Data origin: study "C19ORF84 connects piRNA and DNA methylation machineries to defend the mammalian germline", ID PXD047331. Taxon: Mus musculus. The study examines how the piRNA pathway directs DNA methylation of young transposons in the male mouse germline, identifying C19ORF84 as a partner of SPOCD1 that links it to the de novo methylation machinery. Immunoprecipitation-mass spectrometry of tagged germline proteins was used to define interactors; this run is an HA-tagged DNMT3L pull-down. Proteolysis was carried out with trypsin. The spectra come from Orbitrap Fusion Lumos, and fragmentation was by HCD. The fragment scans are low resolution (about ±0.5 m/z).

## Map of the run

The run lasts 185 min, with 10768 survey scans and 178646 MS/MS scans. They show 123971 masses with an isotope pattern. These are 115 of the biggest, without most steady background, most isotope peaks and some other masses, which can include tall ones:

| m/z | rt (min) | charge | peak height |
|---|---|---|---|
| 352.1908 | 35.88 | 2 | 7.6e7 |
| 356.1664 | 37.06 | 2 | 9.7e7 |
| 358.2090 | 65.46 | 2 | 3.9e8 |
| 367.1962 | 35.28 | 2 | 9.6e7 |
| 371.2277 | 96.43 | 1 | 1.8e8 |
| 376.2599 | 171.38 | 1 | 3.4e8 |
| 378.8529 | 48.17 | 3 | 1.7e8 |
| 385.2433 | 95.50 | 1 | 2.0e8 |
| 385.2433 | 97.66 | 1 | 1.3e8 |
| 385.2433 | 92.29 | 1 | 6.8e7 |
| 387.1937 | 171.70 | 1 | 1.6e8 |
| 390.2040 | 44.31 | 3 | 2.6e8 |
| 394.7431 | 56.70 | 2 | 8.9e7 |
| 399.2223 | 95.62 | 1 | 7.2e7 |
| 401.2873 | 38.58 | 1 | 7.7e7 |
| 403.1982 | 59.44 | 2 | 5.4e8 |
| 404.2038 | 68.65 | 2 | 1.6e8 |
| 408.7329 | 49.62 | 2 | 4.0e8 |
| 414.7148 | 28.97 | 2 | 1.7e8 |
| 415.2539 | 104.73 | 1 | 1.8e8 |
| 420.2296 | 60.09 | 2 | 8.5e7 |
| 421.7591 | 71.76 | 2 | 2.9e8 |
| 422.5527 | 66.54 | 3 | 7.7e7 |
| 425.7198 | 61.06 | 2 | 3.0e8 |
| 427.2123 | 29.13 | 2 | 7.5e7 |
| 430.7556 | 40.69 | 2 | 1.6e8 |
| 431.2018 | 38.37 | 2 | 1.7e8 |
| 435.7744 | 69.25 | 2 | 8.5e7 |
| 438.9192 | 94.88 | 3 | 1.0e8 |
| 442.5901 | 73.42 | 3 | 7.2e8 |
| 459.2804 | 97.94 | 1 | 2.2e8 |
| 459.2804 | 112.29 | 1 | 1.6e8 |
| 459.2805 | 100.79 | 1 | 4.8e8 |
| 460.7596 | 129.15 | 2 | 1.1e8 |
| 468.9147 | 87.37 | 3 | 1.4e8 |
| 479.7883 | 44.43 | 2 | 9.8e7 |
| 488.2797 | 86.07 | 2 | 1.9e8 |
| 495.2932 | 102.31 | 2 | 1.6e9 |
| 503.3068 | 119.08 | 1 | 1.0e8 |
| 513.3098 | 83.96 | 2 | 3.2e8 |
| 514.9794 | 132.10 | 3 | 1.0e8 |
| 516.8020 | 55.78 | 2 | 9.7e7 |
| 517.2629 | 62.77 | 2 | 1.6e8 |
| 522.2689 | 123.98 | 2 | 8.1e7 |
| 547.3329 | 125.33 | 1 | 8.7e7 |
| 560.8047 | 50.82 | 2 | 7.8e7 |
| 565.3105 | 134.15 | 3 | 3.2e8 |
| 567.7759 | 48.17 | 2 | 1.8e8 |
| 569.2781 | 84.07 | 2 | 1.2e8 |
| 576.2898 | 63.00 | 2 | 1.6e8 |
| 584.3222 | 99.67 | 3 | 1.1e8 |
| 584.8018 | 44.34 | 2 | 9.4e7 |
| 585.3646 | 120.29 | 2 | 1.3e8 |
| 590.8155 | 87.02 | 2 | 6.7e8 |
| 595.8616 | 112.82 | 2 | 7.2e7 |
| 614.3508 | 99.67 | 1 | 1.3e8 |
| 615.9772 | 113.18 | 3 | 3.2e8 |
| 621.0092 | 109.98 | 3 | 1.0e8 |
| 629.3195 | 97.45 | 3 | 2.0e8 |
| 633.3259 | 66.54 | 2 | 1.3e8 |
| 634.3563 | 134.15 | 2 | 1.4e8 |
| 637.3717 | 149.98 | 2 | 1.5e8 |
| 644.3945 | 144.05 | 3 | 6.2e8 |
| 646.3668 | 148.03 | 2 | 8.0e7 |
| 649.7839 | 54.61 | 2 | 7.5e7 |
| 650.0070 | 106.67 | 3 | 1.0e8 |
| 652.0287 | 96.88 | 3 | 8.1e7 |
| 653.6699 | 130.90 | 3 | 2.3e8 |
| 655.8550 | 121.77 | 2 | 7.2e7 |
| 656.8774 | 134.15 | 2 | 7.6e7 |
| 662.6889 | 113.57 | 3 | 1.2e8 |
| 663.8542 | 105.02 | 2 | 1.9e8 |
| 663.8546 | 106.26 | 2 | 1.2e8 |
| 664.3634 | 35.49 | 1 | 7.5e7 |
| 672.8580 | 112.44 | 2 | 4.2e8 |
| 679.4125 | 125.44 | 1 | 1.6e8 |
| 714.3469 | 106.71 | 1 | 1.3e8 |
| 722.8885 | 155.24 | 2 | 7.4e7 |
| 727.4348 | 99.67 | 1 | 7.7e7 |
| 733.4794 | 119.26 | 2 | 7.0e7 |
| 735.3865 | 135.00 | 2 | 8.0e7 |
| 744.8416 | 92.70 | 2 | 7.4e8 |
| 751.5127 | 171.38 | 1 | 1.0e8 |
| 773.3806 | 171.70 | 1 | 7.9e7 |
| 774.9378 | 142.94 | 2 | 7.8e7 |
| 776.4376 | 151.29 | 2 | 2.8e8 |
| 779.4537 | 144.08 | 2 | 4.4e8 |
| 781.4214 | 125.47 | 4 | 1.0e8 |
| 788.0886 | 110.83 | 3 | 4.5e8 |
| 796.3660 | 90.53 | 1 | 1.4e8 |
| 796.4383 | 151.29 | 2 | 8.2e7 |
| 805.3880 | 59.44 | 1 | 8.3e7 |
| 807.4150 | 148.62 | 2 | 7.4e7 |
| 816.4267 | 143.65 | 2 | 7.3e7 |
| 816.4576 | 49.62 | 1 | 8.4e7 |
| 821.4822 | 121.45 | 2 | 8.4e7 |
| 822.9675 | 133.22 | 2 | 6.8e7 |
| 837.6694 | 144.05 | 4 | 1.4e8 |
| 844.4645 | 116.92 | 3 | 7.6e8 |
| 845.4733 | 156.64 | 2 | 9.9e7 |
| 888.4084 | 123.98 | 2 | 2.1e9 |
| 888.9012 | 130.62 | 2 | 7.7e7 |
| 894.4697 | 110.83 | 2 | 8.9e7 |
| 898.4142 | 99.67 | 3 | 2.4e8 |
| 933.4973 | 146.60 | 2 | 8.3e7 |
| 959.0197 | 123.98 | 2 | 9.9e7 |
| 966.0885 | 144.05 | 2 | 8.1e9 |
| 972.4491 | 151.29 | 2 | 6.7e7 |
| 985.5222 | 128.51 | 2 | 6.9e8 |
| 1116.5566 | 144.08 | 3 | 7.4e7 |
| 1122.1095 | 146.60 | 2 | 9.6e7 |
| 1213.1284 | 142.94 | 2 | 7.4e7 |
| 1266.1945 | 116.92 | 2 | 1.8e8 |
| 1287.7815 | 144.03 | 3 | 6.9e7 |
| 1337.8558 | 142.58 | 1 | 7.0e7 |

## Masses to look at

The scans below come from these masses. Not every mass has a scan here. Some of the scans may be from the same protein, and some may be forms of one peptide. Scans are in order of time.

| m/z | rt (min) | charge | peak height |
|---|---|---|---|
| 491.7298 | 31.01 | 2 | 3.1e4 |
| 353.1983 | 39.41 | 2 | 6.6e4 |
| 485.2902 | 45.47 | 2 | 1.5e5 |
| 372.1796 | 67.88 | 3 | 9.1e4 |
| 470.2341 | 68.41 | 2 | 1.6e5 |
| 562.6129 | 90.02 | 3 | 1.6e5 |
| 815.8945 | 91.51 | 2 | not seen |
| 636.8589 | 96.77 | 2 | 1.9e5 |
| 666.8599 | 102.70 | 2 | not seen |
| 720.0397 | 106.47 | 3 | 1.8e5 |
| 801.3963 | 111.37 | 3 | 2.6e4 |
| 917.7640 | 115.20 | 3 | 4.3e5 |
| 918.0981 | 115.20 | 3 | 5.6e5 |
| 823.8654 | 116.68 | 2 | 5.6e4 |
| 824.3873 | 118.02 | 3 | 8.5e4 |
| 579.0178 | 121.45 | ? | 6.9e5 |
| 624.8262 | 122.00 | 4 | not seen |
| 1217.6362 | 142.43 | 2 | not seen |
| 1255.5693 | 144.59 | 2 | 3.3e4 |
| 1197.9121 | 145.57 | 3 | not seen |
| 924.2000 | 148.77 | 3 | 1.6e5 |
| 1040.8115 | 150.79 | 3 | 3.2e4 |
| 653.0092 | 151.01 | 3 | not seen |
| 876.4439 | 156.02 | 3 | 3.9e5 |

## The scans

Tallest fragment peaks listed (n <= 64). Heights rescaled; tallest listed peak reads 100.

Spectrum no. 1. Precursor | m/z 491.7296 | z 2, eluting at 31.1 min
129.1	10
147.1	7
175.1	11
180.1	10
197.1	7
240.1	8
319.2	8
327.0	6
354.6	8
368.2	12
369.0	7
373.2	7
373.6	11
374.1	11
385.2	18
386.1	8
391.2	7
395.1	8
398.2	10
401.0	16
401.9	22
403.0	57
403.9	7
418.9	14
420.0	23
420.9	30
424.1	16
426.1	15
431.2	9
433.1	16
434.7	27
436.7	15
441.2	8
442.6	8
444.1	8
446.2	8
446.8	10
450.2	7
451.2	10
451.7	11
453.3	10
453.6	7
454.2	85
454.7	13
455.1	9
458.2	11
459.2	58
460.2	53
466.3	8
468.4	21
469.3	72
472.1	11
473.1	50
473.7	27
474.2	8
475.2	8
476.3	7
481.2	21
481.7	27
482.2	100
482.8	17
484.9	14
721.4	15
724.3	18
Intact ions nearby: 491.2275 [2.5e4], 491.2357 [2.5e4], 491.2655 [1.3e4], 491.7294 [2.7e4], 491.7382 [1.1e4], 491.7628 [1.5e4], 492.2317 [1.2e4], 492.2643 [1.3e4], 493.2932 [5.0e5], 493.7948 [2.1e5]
Interpretation: none found

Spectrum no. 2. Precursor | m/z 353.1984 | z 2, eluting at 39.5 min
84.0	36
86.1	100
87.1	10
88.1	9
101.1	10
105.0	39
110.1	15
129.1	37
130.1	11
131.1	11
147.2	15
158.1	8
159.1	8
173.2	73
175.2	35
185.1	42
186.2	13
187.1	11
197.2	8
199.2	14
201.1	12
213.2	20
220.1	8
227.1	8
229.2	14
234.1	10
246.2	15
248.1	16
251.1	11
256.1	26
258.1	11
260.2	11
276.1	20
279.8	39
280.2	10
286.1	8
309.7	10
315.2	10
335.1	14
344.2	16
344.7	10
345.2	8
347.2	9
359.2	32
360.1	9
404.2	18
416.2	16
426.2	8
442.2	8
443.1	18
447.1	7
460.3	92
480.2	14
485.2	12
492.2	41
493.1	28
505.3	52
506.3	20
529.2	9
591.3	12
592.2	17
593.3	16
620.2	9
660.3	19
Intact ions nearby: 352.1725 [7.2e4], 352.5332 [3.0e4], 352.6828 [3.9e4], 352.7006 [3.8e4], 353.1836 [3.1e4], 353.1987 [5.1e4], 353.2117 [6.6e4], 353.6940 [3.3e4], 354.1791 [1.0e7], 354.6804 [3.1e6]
Interpretation: SLTGTAR
Confidence: 98%
From: Casein kinase I isoform gamma-3 (Csnk1g3, Q8C4X2) (or a close relative)
Peaks accounted for:
- 175.2: y1
- 246.2: y2
- 347.2: y3
- 404.2: y4
- 505.3: y5
- 309.7: y6²⁺
- 201.1: b2
- 359.2: b4
- 460.3: b5
- 158.1: y1-NH3
- 229.2: y2-NH3
- 442.2: b5-H2O
- 173.2: a2
- 344.2: precursor-H2O²⁺
- 86.1: L/I immonium
- 360.1: b4 13C
- 506.3: y5 13C

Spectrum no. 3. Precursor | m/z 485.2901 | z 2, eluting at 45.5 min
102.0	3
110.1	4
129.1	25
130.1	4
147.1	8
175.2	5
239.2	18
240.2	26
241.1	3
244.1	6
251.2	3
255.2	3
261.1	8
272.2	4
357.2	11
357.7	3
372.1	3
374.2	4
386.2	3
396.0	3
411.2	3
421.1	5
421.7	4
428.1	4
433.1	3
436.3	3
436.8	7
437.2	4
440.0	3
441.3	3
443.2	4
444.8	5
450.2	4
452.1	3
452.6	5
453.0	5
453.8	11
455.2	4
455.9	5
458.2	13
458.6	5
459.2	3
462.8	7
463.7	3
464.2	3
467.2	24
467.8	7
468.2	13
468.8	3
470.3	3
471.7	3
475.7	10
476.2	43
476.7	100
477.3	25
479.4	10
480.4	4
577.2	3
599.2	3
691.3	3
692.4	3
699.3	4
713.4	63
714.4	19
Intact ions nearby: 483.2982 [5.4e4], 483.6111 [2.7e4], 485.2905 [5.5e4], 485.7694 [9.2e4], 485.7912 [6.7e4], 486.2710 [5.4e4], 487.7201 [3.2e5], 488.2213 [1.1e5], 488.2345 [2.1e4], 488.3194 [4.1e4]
Interpretation: QKPELLNK
Confidence: 85%
Alternative assignments: something unlisted, probability 15%
From: FACT complex subunit SPT16 (Supt16h, Q920B9)
Peaks accounted for:
- 147.1: y1
- 261.1: y2
- 374.2: y3
- 713.4: y6
- 129.1: y1-H2O
- 470.3: y4-NH3
- 239.2: b2-H2O
- 240.2: b2-NH3
- 691.3: b6-H2O
- 692.4: b6-NH3
- 357.2: y3-NH3 or y6²⁺
- 476.7: precursor-H2O²⁺
- 714.4: y6 13C

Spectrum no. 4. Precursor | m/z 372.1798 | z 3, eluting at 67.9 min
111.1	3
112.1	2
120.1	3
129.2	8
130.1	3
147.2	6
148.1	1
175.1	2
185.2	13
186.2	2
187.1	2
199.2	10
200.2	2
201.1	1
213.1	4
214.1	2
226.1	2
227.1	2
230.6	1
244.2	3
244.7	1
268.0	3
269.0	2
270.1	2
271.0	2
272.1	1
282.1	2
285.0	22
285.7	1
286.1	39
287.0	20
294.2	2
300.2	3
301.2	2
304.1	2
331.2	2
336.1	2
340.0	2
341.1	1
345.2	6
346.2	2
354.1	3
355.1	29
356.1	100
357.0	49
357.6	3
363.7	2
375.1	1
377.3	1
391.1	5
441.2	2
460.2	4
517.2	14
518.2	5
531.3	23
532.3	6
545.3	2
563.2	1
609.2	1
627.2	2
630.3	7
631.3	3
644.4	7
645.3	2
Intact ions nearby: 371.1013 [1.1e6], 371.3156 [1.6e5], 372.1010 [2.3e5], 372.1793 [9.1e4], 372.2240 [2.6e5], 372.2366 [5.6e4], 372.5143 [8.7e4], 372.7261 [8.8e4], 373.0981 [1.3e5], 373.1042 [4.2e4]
Interpretation: DKFPGEFM(+15.99)K
Confidence: 90%
From: FACT complex subunit SPT16 (Supt16h, Q920B9)
Peaks accounted for:
- 147.2: y1
- 286.1: y4²⁺
- 244.2: b2
- 391.1: b3
- 129.2: y1-H2O
- 120.1: F immonium

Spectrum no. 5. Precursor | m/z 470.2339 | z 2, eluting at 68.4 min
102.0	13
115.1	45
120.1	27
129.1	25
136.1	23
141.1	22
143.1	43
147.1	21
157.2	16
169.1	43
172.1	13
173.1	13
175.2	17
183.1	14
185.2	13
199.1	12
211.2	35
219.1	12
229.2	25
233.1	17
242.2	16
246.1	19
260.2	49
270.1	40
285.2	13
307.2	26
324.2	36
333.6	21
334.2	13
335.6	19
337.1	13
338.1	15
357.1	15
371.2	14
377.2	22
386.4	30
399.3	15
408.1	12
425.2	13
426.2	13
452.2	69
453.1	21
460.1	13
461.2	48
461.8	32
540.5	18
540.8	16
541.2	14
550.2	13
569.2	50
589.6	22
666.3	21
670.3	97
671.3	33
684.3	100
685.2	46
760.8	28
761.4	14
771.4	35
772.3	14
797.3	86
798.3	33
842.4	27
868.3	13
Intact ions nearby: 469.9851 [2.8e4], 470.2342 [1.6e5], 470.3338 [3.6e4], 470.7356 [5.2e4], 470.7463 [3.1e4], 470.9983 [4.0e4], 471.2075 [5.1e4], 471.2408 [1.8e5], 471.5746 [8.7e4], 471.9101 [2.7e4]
Interpretation: AALDVYC(+57.02)K
Confidence: 98%
From: Anaphase-promoting complex subunit 2 (Anapc2, Q8BZQ7)
Peaks accounted for:
- 147.1: y1
- 307.2: y2
- 569.2: y4
- 285.2: y4²⁺
- 684.3: y5
- 797.3: y6
- 399.3: y6²⁺
- 868.3: y7
- 143.1: b2
- 371.2: b4
- 666.3: y5-H2O
- 115.1: a2
- 452.2: b5-H2O or y3-H2O
- 461.2: precursor-H2O²⁺
- 136.1: Y immonium
- 685.2: y5 13C
- 798.3: y6 13C

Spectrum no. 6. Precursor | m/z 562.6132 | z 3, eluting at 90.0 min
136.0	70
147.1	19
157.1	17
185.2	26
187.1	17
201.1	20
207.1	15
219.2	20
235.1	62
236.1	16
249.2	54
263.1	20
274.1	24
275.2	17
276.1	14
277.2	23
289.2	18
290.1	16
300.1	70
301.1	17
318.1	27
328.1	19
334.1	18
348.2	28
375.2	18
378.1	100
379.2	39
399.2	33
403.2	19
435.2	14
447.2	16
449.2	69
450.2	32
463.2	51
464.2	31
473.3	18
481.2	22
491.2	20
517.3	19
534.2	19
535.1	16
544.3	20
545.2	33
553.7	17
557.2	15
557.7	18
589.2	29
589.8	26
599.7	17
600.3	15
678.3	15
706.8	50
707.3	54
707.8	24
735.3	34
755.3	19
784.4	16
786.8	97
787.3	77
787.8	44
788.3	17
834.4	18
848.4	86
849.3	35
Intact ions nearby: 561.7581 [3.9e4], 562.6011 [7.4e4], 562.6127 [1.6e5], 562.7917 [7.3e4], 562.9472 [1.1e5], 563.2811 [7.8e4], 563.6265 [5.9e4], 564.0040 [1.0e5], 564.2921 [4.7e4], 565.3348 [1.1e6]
Interpretation: IC(+57.02)DVYNSVM(+15.99)DVVKK
Confidence: 90%
From: FACT complex subunit SPT16 (Supt16h, Q920B9)
Peaks accounted for:
- 147.1: y1
- 473.3: y4
- 735.3: y6
- 599.7: y10²⁺
- 707.3: y12²⁺
- 786.8: y13²⁺
- 274.1: b2
- 834.4: y7 or b7-H2O
- 136.0: Y immonium

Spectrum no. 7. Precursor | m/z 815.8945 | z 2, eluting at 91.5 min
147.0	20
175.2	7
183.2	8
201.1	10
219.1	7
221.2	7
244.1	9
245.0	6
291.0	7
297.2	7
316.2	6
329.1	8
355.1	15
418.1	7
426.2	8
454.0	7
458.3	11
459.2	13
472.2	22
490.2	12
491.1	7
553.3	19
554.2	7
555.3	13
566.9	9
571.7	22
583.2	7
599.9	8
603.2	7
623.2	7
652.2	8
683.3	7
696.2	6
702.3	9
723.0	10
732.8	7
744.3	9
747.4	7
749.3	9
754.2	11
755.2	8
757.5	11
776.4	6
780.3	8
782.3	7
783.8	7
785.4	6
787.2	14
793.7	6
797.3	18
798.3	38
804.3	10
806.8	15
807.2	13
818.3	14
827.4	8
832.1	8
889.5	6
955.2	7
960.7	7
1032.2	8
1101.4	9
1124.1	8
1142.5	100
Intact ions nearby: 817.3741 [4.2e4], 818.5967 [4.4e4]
Interpretation: no reliable match

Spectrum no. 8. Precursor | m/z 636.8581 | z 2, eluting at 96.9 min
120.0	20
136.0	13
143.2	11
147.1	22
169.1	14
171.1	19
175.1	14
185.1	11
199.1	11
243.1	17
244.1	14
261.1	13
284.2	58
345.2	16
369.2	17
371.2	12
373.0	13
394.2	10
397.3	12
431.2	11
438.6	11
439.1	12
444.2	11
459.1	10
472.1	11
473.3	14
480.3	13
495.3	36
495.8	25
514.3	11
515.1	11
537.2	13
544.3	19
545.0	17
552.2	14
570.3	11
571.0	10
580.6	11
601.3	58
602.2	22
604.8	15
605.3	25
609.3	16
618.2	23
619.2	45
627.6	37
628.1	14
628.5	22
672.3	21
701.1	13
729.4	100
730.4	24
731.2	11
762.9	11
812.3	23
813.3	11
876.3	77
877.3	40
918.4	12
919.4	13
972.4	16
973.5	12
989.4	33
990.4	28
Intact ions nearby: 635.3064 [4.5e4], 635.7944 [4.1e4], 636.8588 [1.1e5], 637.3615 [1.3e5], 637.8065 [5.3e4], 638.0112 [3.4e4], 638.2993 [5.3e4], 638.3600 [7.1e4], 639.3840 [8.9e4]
Interpretation: LGLLM(+15.99)GAGAQGLR
Confidence: 99%
From: Anaphase-promoting complex subunit 2 (Anapc2, Q8BZQ7)
Peaks accounted for:
- 175.1: y1
- 345.2: y3
- 473.3: y4
- 601.3: y6
- 729.4: y8
- 876.3: y9
- 438.6: y9²⁺
- 989.4: y10
- 495.3: y10²⁺
- 171.1: b2
- 284.2: b3
- 397.3: b4
- 369.2: a4
- 544.3: b5 or y5
- 672.3: y7 or b7
- 627.6: precursor-H2O²⁺
- 602.2: y6 13C
- 730.4: y8 13C
- 877.3: y9 13C

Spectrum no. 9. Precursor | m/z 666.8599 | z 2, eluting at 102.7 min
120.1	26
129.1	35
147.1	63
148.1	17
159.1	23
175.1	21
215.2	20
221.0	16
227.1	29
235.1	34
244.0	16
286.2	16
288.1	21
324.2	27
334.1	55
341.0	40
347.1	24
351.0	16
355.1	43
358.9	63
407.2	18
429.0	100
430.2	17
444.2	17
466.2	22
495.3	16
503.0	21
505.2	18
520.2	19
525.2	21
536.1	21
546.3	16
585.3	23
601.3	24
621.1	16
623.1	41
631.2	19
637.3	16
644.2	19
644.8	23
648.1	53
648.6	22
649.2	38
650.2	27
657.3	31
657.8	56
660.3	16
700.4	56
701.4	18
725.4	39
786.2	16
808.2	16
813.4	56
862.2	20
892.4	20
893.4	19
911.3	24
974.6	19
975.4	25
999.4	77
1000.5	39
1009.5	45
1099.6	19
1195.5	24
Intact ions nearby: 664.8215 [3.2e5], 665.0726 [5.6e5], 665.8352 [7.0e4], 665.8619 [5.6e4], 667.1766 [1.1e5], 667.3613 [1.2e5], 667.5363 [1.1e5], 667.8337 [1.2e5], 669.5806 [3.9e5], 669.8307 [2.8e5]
Interpretation: M(+15.99)SVWLQQGVLR
Confidence: 99%
From: Anaphase-promoting complex subunit 2 (Anapc2, Q8BZQ7)
Peaks accounted for:
- 175.1: y1
- 288.1: y2
- 444.2: y4
- 700.4: y6
- 351.0: y6²⁺
- 813.4: y7
- 407.2: y7²⁺
- 999.4: y8
- 235.1: b2
- 334.1: b3
- 520.2: b4
- 120.1: a1
- 657.8: precursor-H2O²⁺
- 159.1: W immonium
- 701.4: y6 13C
- 1000.5: y8 13C

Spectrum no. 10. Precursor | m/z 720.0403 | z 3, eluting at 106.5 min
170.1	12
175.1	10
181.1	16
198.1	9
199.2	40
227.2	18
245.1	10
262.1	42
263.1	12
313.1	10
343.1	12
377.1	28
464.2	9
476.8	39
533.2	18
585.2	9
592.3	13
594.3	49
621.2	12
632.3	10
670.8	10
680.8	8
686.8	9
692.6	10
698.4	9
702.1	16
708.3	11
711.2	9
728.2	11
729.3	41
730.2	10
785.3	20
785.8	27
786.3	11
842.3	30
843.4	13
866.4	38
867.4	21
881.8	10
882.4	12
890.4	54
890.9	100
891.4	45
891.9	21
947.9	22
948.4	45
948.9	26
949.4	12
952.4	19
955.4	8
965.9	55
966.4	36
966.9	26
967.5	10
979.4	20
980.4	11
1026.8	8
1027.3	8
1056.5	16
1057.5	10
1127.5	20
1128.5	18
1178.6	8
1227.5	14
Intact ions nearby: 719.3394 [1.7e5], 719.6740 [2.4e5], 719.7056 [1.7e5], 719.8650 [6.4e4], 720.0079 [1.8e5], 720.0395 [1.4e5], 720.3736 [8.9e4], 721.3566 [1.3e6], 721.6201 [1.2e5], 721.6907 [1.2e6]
Interpretation: KMVTKNDVM(+15.99)NLLESAGFSR as its M+2 isotope
Confidence: 25%
Alternative assignments: KM(+15.99)VTKNDVMNLLESAGFSR as its M+2 isotope, probability 15%; KMVTKNDVM(+15.99)N(+0.98)LLESAGFSR as its M+1 isotope, probability 10%; something unlisted, probability 50%
From: Structural maintenance of chromosomes protein 3 (Smc3, Q9CW03), if the peptide is right
Peaks accounted for (top candidate):
- 175.1: y1
- 262.1: y2
- 377.1: y7²⁺
- 866.4: y8
- 979.4: y9
- 621.2: y11²⁺
- 728.2: y13²⁺
- 785.3: y14²⁺
- 948.9: y17²⁺
- 948.4: b17²⁺
- 245.1: y2-NH3
- 670.8: y12²⁺ or y18-H2O³⁺
- 702.1: b12²⁺ or b6
- 867.4: y8 13C
- 980.4: y9 13C

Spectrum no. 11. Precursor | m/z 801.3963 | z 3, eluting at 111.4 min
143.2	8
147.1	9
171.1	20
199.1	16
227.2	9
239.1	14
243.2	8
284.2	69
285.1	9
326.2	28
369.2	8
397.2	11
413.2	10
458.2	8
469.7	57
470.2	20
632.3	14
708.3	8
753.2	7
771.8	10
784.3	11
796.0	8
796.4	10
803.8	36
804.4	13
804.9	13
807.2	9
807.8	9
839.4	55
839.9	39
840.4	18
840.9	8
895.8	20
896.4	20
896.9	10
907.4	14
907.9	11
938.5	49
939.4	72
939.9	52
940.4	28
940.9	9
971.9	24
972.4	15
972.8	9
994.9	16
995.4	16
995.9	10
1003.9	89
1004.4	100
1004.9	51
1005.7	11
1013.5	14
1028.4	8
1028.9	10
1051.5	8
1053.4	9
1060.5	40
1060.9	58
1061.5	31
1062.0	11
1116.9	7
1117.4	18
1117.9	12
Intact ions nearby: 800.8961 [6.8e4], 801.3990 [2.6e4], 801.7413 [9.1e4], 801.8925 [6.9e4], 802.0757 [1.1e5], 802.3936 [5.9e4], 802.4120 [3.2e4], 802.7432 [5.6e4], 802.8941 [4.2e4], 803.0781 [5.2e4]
Interpretation: unidentified

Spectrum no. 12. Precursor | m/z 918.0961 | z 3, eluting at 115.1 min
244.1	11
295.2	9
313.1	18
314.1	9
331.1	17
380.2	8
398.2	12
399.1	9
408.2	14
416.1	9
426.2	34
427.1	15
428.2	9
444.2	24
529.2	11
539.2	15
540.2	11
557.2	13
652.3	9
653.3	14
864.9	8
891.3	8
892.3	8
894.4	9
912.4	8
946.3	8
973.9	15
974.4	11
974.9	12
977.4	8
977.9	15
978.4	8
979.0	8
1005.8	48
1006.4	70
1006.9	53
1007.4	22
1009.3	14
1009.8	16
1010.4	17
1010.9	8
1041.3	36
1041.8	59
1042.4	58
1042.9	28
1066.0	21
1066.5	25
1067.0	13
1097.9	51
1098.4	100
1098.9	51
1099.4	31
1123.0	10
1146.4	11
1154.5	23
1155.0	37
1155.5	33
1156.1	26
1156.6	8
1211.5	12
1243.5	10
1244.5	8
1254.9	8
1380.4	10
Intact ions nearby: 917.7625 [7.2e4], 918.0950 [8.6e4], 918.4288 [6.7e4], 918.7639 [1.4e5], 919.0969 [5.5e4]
Interpretation: ENSLILAGGDC(+57.02)QLHSM(+15.99)DLETGAFTR as its M+1 isotope
Confidence: 98%
From: THO complex subunit 6 homolog (Thoc6, Q5U4D9)
Peaks accounted for:
- 652.3: y6
- 894.4: y8
- 1009.3: y9
- 1243.5: y11
- 1380.4: y12
- 891.3: y15²⁺
- 1006.4: y18²⁺
- 1041.8: y19²⁺
- 1098.4: y20²⁺
- 1155.0: y21²⁺
- 1211.5: y22²⁺
- 1254.9: y23²⁺
- 244.1: b2
- 331.1: b3
- 444.2: b4
- 557.2: b5
- 313.1: b3-H2O
- 426.2: b4-H2O
- 539.2: b5-H2O
- 653.3: b6-NH3
- 529.2: a5
- 1244.5: y11 13C

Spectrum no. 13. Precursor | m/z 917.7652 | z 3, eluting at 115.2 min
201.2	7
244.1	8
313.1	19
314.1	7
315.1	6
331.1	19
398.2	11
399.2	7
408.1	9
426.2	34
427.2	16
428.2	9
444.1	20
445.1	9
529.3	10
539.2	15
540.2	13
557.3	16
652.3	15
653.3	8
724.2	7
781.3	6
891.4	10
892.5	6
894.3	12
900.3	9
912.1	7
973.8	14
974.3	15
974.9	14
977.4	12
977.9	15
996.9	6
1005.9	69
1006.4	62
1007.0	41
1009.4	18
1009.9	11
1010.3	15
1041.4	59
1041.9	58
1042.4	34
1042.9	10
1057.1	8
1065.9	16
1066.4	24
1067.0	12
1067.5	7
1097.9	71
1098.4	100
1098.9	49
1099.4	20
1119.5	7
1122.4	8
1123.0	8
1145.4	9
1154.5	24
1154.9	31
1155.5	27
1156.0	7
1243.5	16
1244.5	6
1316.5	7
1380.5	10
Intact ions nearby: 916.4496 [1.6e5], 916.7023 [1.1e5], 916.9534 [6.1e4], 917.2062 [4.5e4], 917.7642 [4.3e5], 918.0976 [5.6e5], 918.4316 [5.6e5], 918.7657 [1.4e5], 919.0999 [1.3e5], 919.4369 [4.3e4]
Interpretation: ENSLILAGGDC(+57.02)QLHSM(+15.99)DLETGAFTR
Confidence: 99%
From: THO complex subunit 6 homolog (Thoc6, Q5U4D9)
Peaks accounted for:
- 652.3: y6
- 894.3: y8
- 1009.4: y9
- 1243.5: y11
- 1380.5: y12
- 891.4: y15²⁺
- 977.9: y17²⁺
- 1005.9: y18²⁺
- 1041.4: y19²⁺
- 1098.4: y20²⁺
- 1154.9: y21²⁺
- 244.1: b2
- 331.1: b3
- 444.1: b4
- 557.3: b5
- 996.9: y18-H2O²⁺
- 1145.4: y21-H2O²⁺
- 313.1: b3-H2O
- 426.2: b4-H2O
- 539.2: b5-H2O
- 529.3: a5
- 1244.5: y11 13C

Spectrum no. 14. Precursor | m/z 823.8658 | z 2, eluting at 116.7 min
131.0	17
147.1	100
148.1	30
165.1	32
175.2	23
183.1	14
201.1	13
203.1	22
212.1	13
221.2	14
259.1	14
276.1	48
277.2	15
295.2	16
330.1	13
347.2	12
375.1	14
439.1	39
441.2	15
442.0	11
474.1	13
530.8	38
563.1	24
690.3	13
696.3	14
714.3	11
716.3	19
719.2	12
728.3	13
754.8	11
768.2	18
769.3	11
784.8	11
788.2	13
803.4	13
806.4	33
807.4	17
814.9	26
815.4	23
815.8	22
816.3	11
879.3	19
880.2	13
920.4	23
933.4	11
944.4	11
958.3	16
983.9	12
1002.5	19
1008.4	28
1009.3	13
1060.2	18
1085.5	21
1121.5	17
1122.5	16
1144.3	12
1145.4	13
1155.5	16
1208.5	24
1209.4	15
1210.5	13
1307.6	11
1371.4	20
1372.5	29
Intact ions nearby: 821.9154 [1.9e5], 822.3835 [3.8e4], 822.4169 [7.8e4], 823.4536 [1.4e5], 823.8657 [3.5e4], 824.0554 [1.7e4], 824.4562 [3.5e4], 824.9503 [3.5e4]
Interpretation: M(+15.99)QYSLEYFQFM(+15.99)K
Confidence: 99%
From: Ubiquitin carboxyl-terminal hydrolase 9X (Usp9x, P70398)
Peaks accounted for:
- 147.1: y1
- 441.2: y3
- 716.3: y5
- 879.3: y6
- 1008.4: y7
- 1121.5: y8
- 1208.5: y9
- 439.1: b3
- 768.2: b6
- 259.1: b2-NH3
- 276.1: b2 or y2-H2O
- 814.9: precursor-H2O²⁺
- 880.2: y6 13C
- 1009.3: y7 13C
- 1209.4: y9 13C

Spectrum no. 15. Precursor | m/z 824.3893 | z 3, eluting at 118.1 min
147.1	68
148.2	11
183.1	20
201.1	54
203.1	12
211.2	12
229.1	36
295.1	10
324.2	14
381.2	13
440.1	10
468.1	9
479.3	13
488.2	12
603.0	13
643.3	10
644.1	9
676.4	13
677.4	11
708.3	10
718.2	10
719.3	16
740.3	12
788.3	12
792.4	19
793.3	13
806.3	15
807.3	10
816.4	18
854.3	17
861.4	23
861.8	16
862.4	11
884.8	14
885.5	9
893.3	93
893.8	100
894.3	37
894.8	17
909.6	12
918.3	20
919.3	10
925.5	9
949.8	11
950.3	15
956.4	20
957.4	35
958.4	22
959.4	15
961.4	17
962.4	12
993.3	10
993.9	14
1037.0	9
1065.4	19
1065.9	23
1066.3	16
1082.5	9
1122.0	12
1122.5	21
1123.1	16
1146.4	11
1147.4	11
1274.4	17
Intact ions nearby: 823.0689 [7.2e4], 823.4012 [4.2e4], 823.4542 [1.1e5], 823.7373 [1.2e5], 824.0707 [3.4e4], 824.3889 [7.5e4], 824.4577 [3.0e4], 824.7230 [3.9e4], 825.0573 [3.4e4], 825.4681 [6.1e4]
Interpretation: EVLGSSLPNNWQDISLDDGHM(+15.99)K
Confidence: 99%
From: Large ribosomal subunit protein mL50 (Mrpl50, Q8VDT9)
Peaks accounted for:
- 147.1: y1
- 488.2: y4
- 603.0: y5
- 718.2: y6
- 918.3: y8
- 1146.4: y10
- 1274.4: y11
- 893.8: y15²⁺
- 950.3: y16²⁺
- 993.9: y17²⁺
- 1037.0: y18²⁺
- 1065.9: y19²⁺
- 1122.5: y20²⁺
- 229.1: b2
- 324.2: b3-H2O
- 381.2: b4-H2O
- 201.1: a2
- 919.3: y8 13C

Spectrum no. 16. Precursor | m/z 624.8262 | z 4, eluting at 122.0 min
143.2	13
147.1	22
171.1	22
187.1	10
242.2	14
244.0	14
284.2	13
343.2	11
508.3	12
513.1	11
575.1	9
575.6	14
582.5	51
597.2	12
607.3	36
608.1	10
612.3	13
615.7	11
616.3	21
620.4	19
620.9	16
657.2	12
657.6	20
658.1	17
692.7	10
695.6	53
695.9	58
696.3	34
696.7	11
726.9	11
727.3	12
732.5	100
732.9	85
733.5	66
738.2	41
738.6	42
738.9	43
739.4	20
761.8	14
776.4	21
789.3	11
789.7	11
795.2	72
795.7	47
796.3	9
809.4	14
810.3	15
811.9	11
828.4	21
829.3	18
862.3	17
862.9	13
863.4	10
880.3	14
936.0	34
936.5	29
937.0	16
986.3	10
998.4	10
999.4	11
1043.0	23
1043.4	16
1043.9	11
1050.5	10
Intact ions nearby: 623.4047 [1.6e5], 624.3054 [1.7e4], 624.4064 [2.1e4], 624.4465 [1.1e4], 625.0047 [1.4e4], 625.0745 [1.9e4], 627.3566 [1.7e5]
Interpretation: LGIQDVFTTHADLSGITDHTNIK
Confidence: 99%
From: Plasma serine protease inhibitor (Serpina5, P70458)
Peaks accounted for:
- 147.1: y1
- 612.3: y5
- 727.3: y6
- 828.4: y7
- 998.4: y9
- 657.2: y12²⁺
- 692.7: y13²⁺
- 761.8: y14²⁺
- 811.9: y15²⁺
- 862.3: y16²⁺
- 575.6: y16³⁺
- 936.0: y17²⁺
- 1043.0: y19²⁺
- 695.9: y19³⁺
- 738.6: y20³⁺
- 776.4: y21³⁺
- 795.2: y22³⁺
- 171.1: b2
- 284.2: b3
- 242.2: y2-H2O
- 810.3: y7-H2O
- 620.4: precursor-H2O⁴⁺

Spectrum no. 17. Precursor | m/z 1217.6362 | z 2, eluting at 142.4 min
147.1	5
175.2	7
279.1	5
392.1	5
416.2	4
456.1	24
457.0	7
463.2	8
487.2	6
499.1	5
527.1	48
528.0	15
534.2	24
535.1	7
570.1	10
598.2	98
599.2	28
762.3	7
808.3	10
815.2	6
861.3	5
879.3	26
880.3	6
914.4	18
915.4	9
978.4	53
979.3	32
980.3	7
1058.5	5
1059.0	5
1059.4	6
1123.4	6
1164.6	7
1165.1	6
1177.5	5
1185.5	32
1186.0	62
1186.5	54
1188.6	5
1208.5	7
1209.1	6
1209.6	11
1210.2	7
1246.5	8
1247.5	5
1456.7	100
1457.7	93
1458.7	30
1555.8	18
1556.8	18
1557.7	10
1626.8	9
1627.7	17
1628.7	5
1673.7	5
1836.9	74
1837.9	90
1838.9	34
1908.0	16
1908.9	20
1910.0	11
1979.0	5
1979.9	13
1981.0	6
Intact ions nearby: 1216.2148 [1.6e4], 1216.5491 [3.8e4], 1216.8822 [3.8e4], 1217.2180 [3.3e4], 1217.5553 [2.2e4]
Interpretation: (+42.01)-M(+15.99)EHAAPLAVPLGQAEVFQALQR
Confidence: 99%
From: THO complex subunit 6 homolog (Thoc6, Q5U4D9)
Peaks accounted for:
- 175.2: y1
- 416.2: y3
- 487.2: y4
- 762.3: y6
- 1246.5: y11
- 1456.7: y13
- 1555.8: y14
- 1626.8: y15
- 1836.9: y17
- 1908.0: y18
- 1979.0: y19
- 1059.0: y20²⁺
- 456.1: b3
- 527.1: b4
- 598.2: b5
- 808.3: b7
- 879.3: b8
- 978.4: b9
- 1188.6: b11
- 499.1: a4
- 570.1: a5
- 1208.5: precursor-H2O²⁺
- 1209.6: precursor-NH3²⁺
- 457.0: b3 13C
- 528.0: b4 13C
- 599.2: b5 13C
- 880.3: b8 13C
- 979.3: b9 13C
- 1247.5: y11 13C
- 1457.7: y13 13C
- 1556.8: y14 13C
- 1837.9: y17 13C
- 1908.9: y18 13C

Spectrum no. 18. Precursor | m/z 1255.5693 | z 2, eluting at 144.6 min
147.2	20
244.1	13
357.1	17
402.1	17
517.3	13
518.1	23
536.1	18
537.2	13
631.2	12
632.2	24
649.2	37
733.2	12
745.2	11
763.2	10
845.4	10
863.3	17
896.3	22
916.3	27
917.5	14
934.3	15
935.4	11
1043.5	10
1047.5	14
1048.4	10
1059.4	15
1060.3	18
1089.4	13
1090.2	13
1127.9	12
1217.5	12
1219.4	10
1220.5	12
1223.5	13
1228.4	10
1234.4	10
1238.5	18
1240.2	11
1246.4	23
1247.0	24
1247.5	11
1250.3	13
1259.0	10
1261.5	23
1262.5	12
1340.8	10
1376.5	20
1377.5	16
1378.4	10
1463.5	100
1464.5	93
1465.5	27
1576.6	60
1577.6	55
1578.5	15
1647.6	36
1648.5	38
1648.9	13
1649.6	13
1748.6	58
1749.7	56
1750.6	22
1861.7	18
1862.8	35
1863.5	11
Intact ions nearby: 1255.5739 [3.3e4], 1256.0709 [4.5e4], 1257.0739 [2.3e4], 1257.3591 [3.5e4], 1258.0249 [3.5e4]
Interpretation: EYNELLTAISDSDYYTDDINR
Confidence: 99%
From: Exostosin-2 (Ext2, P70428)
Peaks accounted for:
- 402.1: y3
- 517.3: y4
- 733.2: y6
- 896.3: y7
- 1059.4: y8
- 1261.5: y10
- 1376.5: y11
- 1463.5: y12
- 1576.6: y13
- 1647.6: y14
- 1748.6: y15
- 536.1: b4
- 649.2: b5
- 863.3: b7
- 934.3: b8
- 1047.5: b9
- 1043.5: y18-H2O²⁺
- 518.1: b4-H2O
- 631.2: b5-H2O
- 745.2: b6-NH3
- 845.4: b7-H2O
- 916.3: b8-H2O
- 632.2: y5 or b5-NH3
- 1861.7: y16 or b16-NH3
- 1246.4: precursor-H2O²⁺
- 917.5: b8-H2O 13C
- 935.4: b8 13C
- 1048.4: b9 13C
- 1262.5: y10 13C
- 1377.5: y11 13C
- 1464.5: y12 13C
- 1577.6: y13 13C
- 1648.5: y14 13C
- 1749.7: y15 13C

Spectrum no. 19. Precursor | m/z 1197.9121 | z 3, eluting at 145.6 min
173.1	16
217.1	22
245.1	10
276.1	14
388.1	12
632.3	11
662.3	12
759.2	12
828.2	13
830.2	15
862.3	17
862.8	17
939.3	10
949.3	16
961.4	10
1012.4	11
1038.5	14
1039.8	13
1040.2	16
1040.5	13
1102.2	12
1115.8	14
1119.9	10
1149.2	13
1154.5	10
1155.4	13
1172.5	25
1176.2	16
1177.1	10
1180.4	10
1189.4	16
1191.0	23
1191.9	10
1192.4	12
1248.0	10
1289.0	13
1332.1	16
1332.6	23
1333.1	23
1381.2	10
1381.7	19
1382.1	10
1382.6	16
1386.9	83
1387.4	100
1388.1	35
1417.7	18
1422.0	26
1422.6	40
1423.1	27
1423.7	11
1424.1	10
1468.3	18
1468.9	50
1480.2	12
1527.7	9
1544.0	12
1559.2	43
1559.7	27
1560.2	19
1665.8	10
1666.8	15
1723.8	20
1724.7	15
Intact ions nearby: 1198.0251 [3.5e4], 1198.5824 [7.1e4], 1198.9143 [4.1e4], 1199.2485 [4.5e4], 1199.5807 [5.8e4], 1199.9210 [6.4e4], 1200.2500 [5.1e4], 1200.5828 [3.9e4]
Interpretation: SLC(+57.02)DPGEAVGLLAAQSIGEPSTQM(+15.99)TLNTFHFAGR
Confidence: 90%
From: DNA-directed RNA polymerase I subunit RPA1 (Polr1a, O35134)
Peaks accounted for:
- 949.3: y8
- 1723.8: y15
- 1012.4: y18²⁺
- 1119.9: y20²⁺
- 1155.4: y21²⁺
- 1191.0: y22²⁺
- 1332.6: y25²⁺
- 1381.7: y26²⁺
- 1559.2: y30²⁺
- 1039.8: y30³⁺
- 759.2: b7
- 830.2: b8
- 173.1: a2
- 1724.7: y15 13C

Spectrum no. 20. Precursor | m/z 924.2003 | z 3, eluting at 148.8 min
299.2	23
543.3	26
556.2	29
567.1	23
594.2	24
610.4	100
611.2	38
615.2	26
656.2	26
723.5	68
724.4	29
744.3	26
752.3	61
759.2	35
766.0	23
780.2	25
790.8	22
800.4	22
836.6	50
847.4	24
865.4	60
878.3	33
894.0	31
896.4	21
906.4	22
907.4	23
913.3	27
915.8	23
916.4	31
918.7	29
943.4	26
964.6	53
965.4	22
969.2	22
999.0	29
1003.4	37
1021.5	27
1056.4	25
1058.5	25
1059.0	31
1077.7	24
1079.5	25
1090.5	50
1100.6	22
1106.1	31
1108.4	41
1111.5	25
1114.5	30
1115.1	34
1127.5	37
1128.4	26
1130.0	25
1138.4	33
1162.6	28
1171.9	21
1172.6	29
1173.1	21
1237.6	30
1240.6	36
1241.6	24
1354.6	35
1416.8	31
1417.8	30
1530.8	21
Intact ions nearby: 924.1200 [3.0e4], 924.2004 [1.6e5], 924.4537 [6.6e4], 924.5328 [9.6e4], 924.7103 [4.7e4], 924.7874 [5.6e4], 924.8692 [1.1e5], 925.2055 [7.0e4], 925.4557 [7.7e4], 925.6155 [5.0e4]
Interpretation: GKEIDIDDVAAINPELLQLLPLRPK
Confidence: 99%
From: Kinesin-like protein KIF2C (Kif2c, Q922S8)
Peaks accounted for:
- 610.4: y5
- 723.5: y6
- 836.6: y7
- 964.6: y8
- 1077.7: y9
- 1416.8: y12
- 1530.8: y13
- 766.0: y13²⁺
- 894.0: y16²⁺
- 943.4: y17²⁺
- 1058.5: y19²⁺
- 1115.1: y20²⁺
- 1172.6: y21²⁺
- 543.3: b5
- 656.2: b6
- 1056.4: b10
- 1127.5: b11
- 1240.6: b12
- 1354.6: b13
- 790.8: b15²⁺
- 847.4: b16²⁺
- 1130.0: b21²⁺
- 611.2: y5 13C
- 724.4: y6 13C
- 965.4: y8 13C
- 1128.4: b11 13C
- 1241.6: b12 13C
- 1417.8: y12 13C

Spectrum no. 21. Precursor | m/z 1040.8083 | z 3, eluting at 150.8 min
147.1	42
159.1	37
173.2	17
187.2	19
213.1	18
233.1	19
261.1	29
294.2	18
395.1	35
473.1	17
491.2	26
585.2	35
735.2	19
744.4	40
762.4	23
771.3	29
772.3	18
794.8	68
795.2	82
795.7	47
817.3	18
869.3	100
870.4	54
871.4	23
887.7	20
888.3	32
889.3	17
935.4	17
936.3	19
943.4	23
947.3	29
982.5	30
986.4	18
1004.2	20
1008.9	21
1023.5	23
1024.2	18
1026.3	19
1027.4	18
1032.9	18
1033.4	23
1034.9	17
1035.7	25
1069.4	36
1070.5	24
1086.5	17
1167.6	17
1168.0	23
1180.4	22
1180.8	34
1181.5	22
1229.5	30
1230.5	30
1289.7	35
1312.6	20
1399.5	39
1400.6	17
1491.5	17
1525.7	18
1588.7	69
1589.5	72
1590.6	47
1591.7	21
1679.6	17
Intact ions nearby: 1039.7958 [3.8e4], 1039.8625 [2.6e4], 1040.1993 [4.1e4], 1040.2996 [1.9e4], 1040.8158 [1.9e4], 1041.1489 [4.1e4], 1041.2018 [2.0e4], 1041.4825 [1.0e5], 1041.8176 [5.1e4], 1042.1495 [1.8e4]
Interpretation: IFETLGTPTEEQWPDM(+15.99)C(+57.02)SLPDYVTFK
Confidence: 99%
From: Cyclin-dependent kinase 7 (Cdk7, Q03147)
Peaks accounted for:
- 147.1: y1
- 294.2: y2
- 395.1: y3
- 869.3: y7
- 982.5: y8
- 1069.4: y9
- 1229.5: y10
- 1491.5: y12
- 1588.7: y13
- 795.2: y13²⁺
- 888.3: y14²⁺
- 1180.4: y19²⁺
- 1230.5: y20²⁺
- 261.1: b2
- 491.2: b4
- 762.4: b7
- 1026.3: b17²⁺
- 473.1: b4-H2O
- 744.4: b7-H2O
- 233.1: a2
- 1034.9: precursor-H2O³⁺
- 159.1: W immonium
- 870.4: y7 13C
- 1070.5: y9 13C
- 1589.5: y13 13C

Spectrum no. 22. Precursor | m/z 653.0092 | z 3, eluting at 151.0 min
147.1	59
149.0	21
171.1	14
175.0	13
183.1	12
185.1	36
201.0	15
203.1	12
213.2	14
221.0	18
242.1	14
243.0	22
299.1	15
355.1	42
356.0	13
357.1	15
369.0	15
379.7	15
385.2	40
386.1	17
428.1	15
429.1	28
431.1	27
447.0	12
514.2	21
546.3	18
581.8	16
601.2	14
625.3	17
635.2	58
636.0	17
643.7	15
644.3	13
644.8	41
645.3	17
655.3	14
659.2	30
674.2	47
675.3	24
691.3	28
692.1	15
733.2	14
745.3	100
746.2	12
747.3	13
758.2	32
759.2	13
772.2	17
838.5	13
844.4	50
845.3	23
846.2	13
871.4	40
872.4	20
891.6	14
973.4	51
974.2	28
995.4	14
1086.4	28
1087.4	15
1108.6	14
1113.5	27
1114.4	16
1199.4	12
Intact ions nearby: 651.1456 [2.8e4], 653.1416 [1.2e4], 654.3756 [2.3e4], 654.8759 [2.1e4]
Interpretation: VLDPSM(+15.99)VILEVAC(+57.02)EPIR
Confidence: 99%
From: Anaphase-promoting complex subunit 2 (Anapc2, Q8BZQ7)
Peaks accounted for:
- 175.0: y1
- 385.2: y3
- 514.2: y4
- 674.2: y5
- 745.3: y6
- 844.4: y7
- 973.4: y8
- 1086.4: y9
- 1199.4: y10
- 659.2: b6
- 758.2: b7
- 871.4: b8
- 1113.5: b10
- 185.1: a2
- 213.2: b2 or b4²⁺
- 675.3: y5 13C
- 746.2: y6 13C
- 759.2: b7 13C
- 845.3: y7 13C
- 872.4: b8 13C
- 1087.4: y9 13C
- 1114.4: b10 13C

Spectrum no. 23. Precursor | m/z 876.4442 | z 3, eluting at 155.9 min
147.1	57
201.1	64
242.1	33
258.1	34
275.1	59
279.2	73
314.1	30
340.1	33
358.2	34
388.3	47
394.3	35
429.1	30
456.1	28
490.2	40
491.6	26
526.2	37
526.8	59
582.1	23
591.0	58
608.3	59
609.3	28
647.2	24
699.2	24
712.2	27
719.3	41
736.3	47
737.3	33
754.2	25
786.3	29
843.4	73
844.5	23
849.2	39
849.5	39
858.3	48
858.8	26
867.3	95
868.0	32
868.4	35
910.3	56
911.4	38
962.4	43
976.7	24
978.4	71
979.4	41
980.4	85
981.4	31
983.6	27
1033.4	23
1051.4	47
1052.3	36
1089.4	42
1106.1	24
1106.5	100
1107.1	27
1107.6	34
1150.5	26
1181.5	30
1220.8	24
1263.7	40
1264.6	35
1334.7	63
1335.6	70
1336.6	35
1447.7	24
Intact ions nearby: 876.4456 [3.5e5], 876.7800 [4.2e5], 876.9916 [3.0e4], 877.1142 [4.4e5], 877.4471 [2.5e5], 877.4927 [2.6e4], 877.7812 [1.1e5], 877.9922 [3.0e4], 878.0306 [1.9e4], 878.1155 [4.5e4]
Interpretation: M(+15.99)FVM(+15.99)TGPALAEIDLQELQGYLQK
Confidence: 99%
From: Anaphase-promoting complex subunit 2 (Anapc2, Q8BZQ7)
Peaks accounted for:
- 147.1: y1
- 275.1: y2
- 388.3: y3
- 608.3: y5
- 736.3: y6
- 849.5: y7
- 978.4: y8
- 1106.5: y9
- 1334.7: y11
- 1447.7: y12
- 394.3: b3
- 699.2: b6
- 867.3: b8
- 980.4: b9
- 1051.4: b10
- 591.0: b11²⁺
- 647.2: b12²⁺
- 962.4: b9-H2O
- 1033.4: b10-H2O
- 609.3: y5 13C
- 979.4: y8 13C
- 981.4: b9 13C
- 1052.3: b10 13C

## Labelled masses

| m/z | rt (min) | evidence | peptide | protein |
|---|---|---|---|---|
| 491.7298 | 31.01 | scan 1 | unlabelled | - |
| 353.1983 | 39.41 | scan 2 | SLTGTAR | Csnk1g3 (or a close relative) |
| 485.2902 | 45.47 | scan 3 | QKPELLNK | Supt16h |
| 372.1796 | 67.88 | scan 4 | DKFPGEFM(+15.99)K | Supt16h |
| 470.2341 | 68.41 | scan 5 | AALDVYC(+57.02)K | Anapc2 |
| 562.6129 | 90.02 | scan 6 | IC(+57.02)DVYNSVM(+15.99)DVVKK | Supt16h |
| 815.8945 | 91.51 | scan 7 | unlabelled | - |
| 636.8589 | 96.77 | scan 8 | LGLLM(+15.99)GAGAQGLR | Anapc2 |
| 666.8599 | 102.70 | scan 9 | M(+15.99)SVWLQQGVLR | Anapc2 |
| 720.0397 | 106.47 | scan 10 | KMVTKNDVM(+15.99)NLLESAGFSR as its M+2 isotope (only a guess) | Smc3, if the peptide is right |
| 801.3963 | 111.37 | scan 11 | unlabelled | - |
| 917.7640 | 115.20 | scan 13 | ENSLILAGGDC(+57.02)QLHSM(+15.99)DLETGAFTR | Thoc6 |
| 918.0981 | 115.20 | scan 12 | ENSLILAGGDC(+57.02)QLHSM(+15.99)DLETGAFTR as its M+1 isotope | Thoc6 |
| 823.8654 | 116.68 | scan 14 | M(+15.99)QYSLEYFQFM(+15.99)K | Usp9x |
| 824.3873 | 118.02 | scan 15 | EVLGSSLPNNWQDISLDDGHM(+15.99)K | Mrpl50 |
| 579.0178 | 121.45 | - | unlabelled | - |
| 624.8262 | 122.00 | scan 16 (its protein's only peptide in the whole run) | LGIQDVFTTHADLSGITDHTNIK | Serpina5 (rests on one peptide) |
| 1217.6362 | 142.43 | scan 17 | (+42.01)-M(+15.99)EHAAPLAVPLGQAEVFQALQR | Thoc6 |
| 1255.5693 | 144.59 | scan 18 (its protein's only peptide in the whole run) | EYNELLTAISDSDYYTDDINR | Ext2 (rests on one peptide) |
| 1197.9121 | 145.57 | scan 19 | SLC(+57.02)DPGEAVGLLAAQSIGEPSTQM(+15.99)TLNTFHFAGR | Polr1a |
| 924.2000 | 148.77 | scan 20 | GKEIDIDDVAAINPELLQLLPLRPK | Kif2c |
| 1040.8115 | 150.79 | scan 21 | IFETLGTPTEEQWPDM(+15.99)C(+57.02)SLPDYVTFK | Cdk7 |
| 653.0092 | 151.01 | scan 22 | VLDPSM(+15.99)VILEVAC(+57.02)EPIR | Anapc2 |
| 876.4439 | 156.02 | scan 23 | M(+15.99)FVM(+15.99)TGPALAEIDLQELQGYLQK | Anapc2 |

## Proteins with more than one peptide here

- Scans 3, 4 and 6: 3 peptides of FACT complex subunit SPT16 (Supt16h, Q920B9). These scans cover residues 140-148 and 322-343 of its 1047 residues.
- Scans 5, 8, 9, 22 and 23: 5 peptides of Anaphase-promoting complex subunit 2 (Anapc2, Q8BZQ7). These scans cover residues 153-165, 424-440, 632-639, 711-721 and 794-816 of its 837 residues.
- Scans 12, 13 and 17: 2 peptides of THO complex subunit 6 homolog (Thoc6, Q5U4D9). These scans cover residues 1-22 and 138-162 of its 341 residues.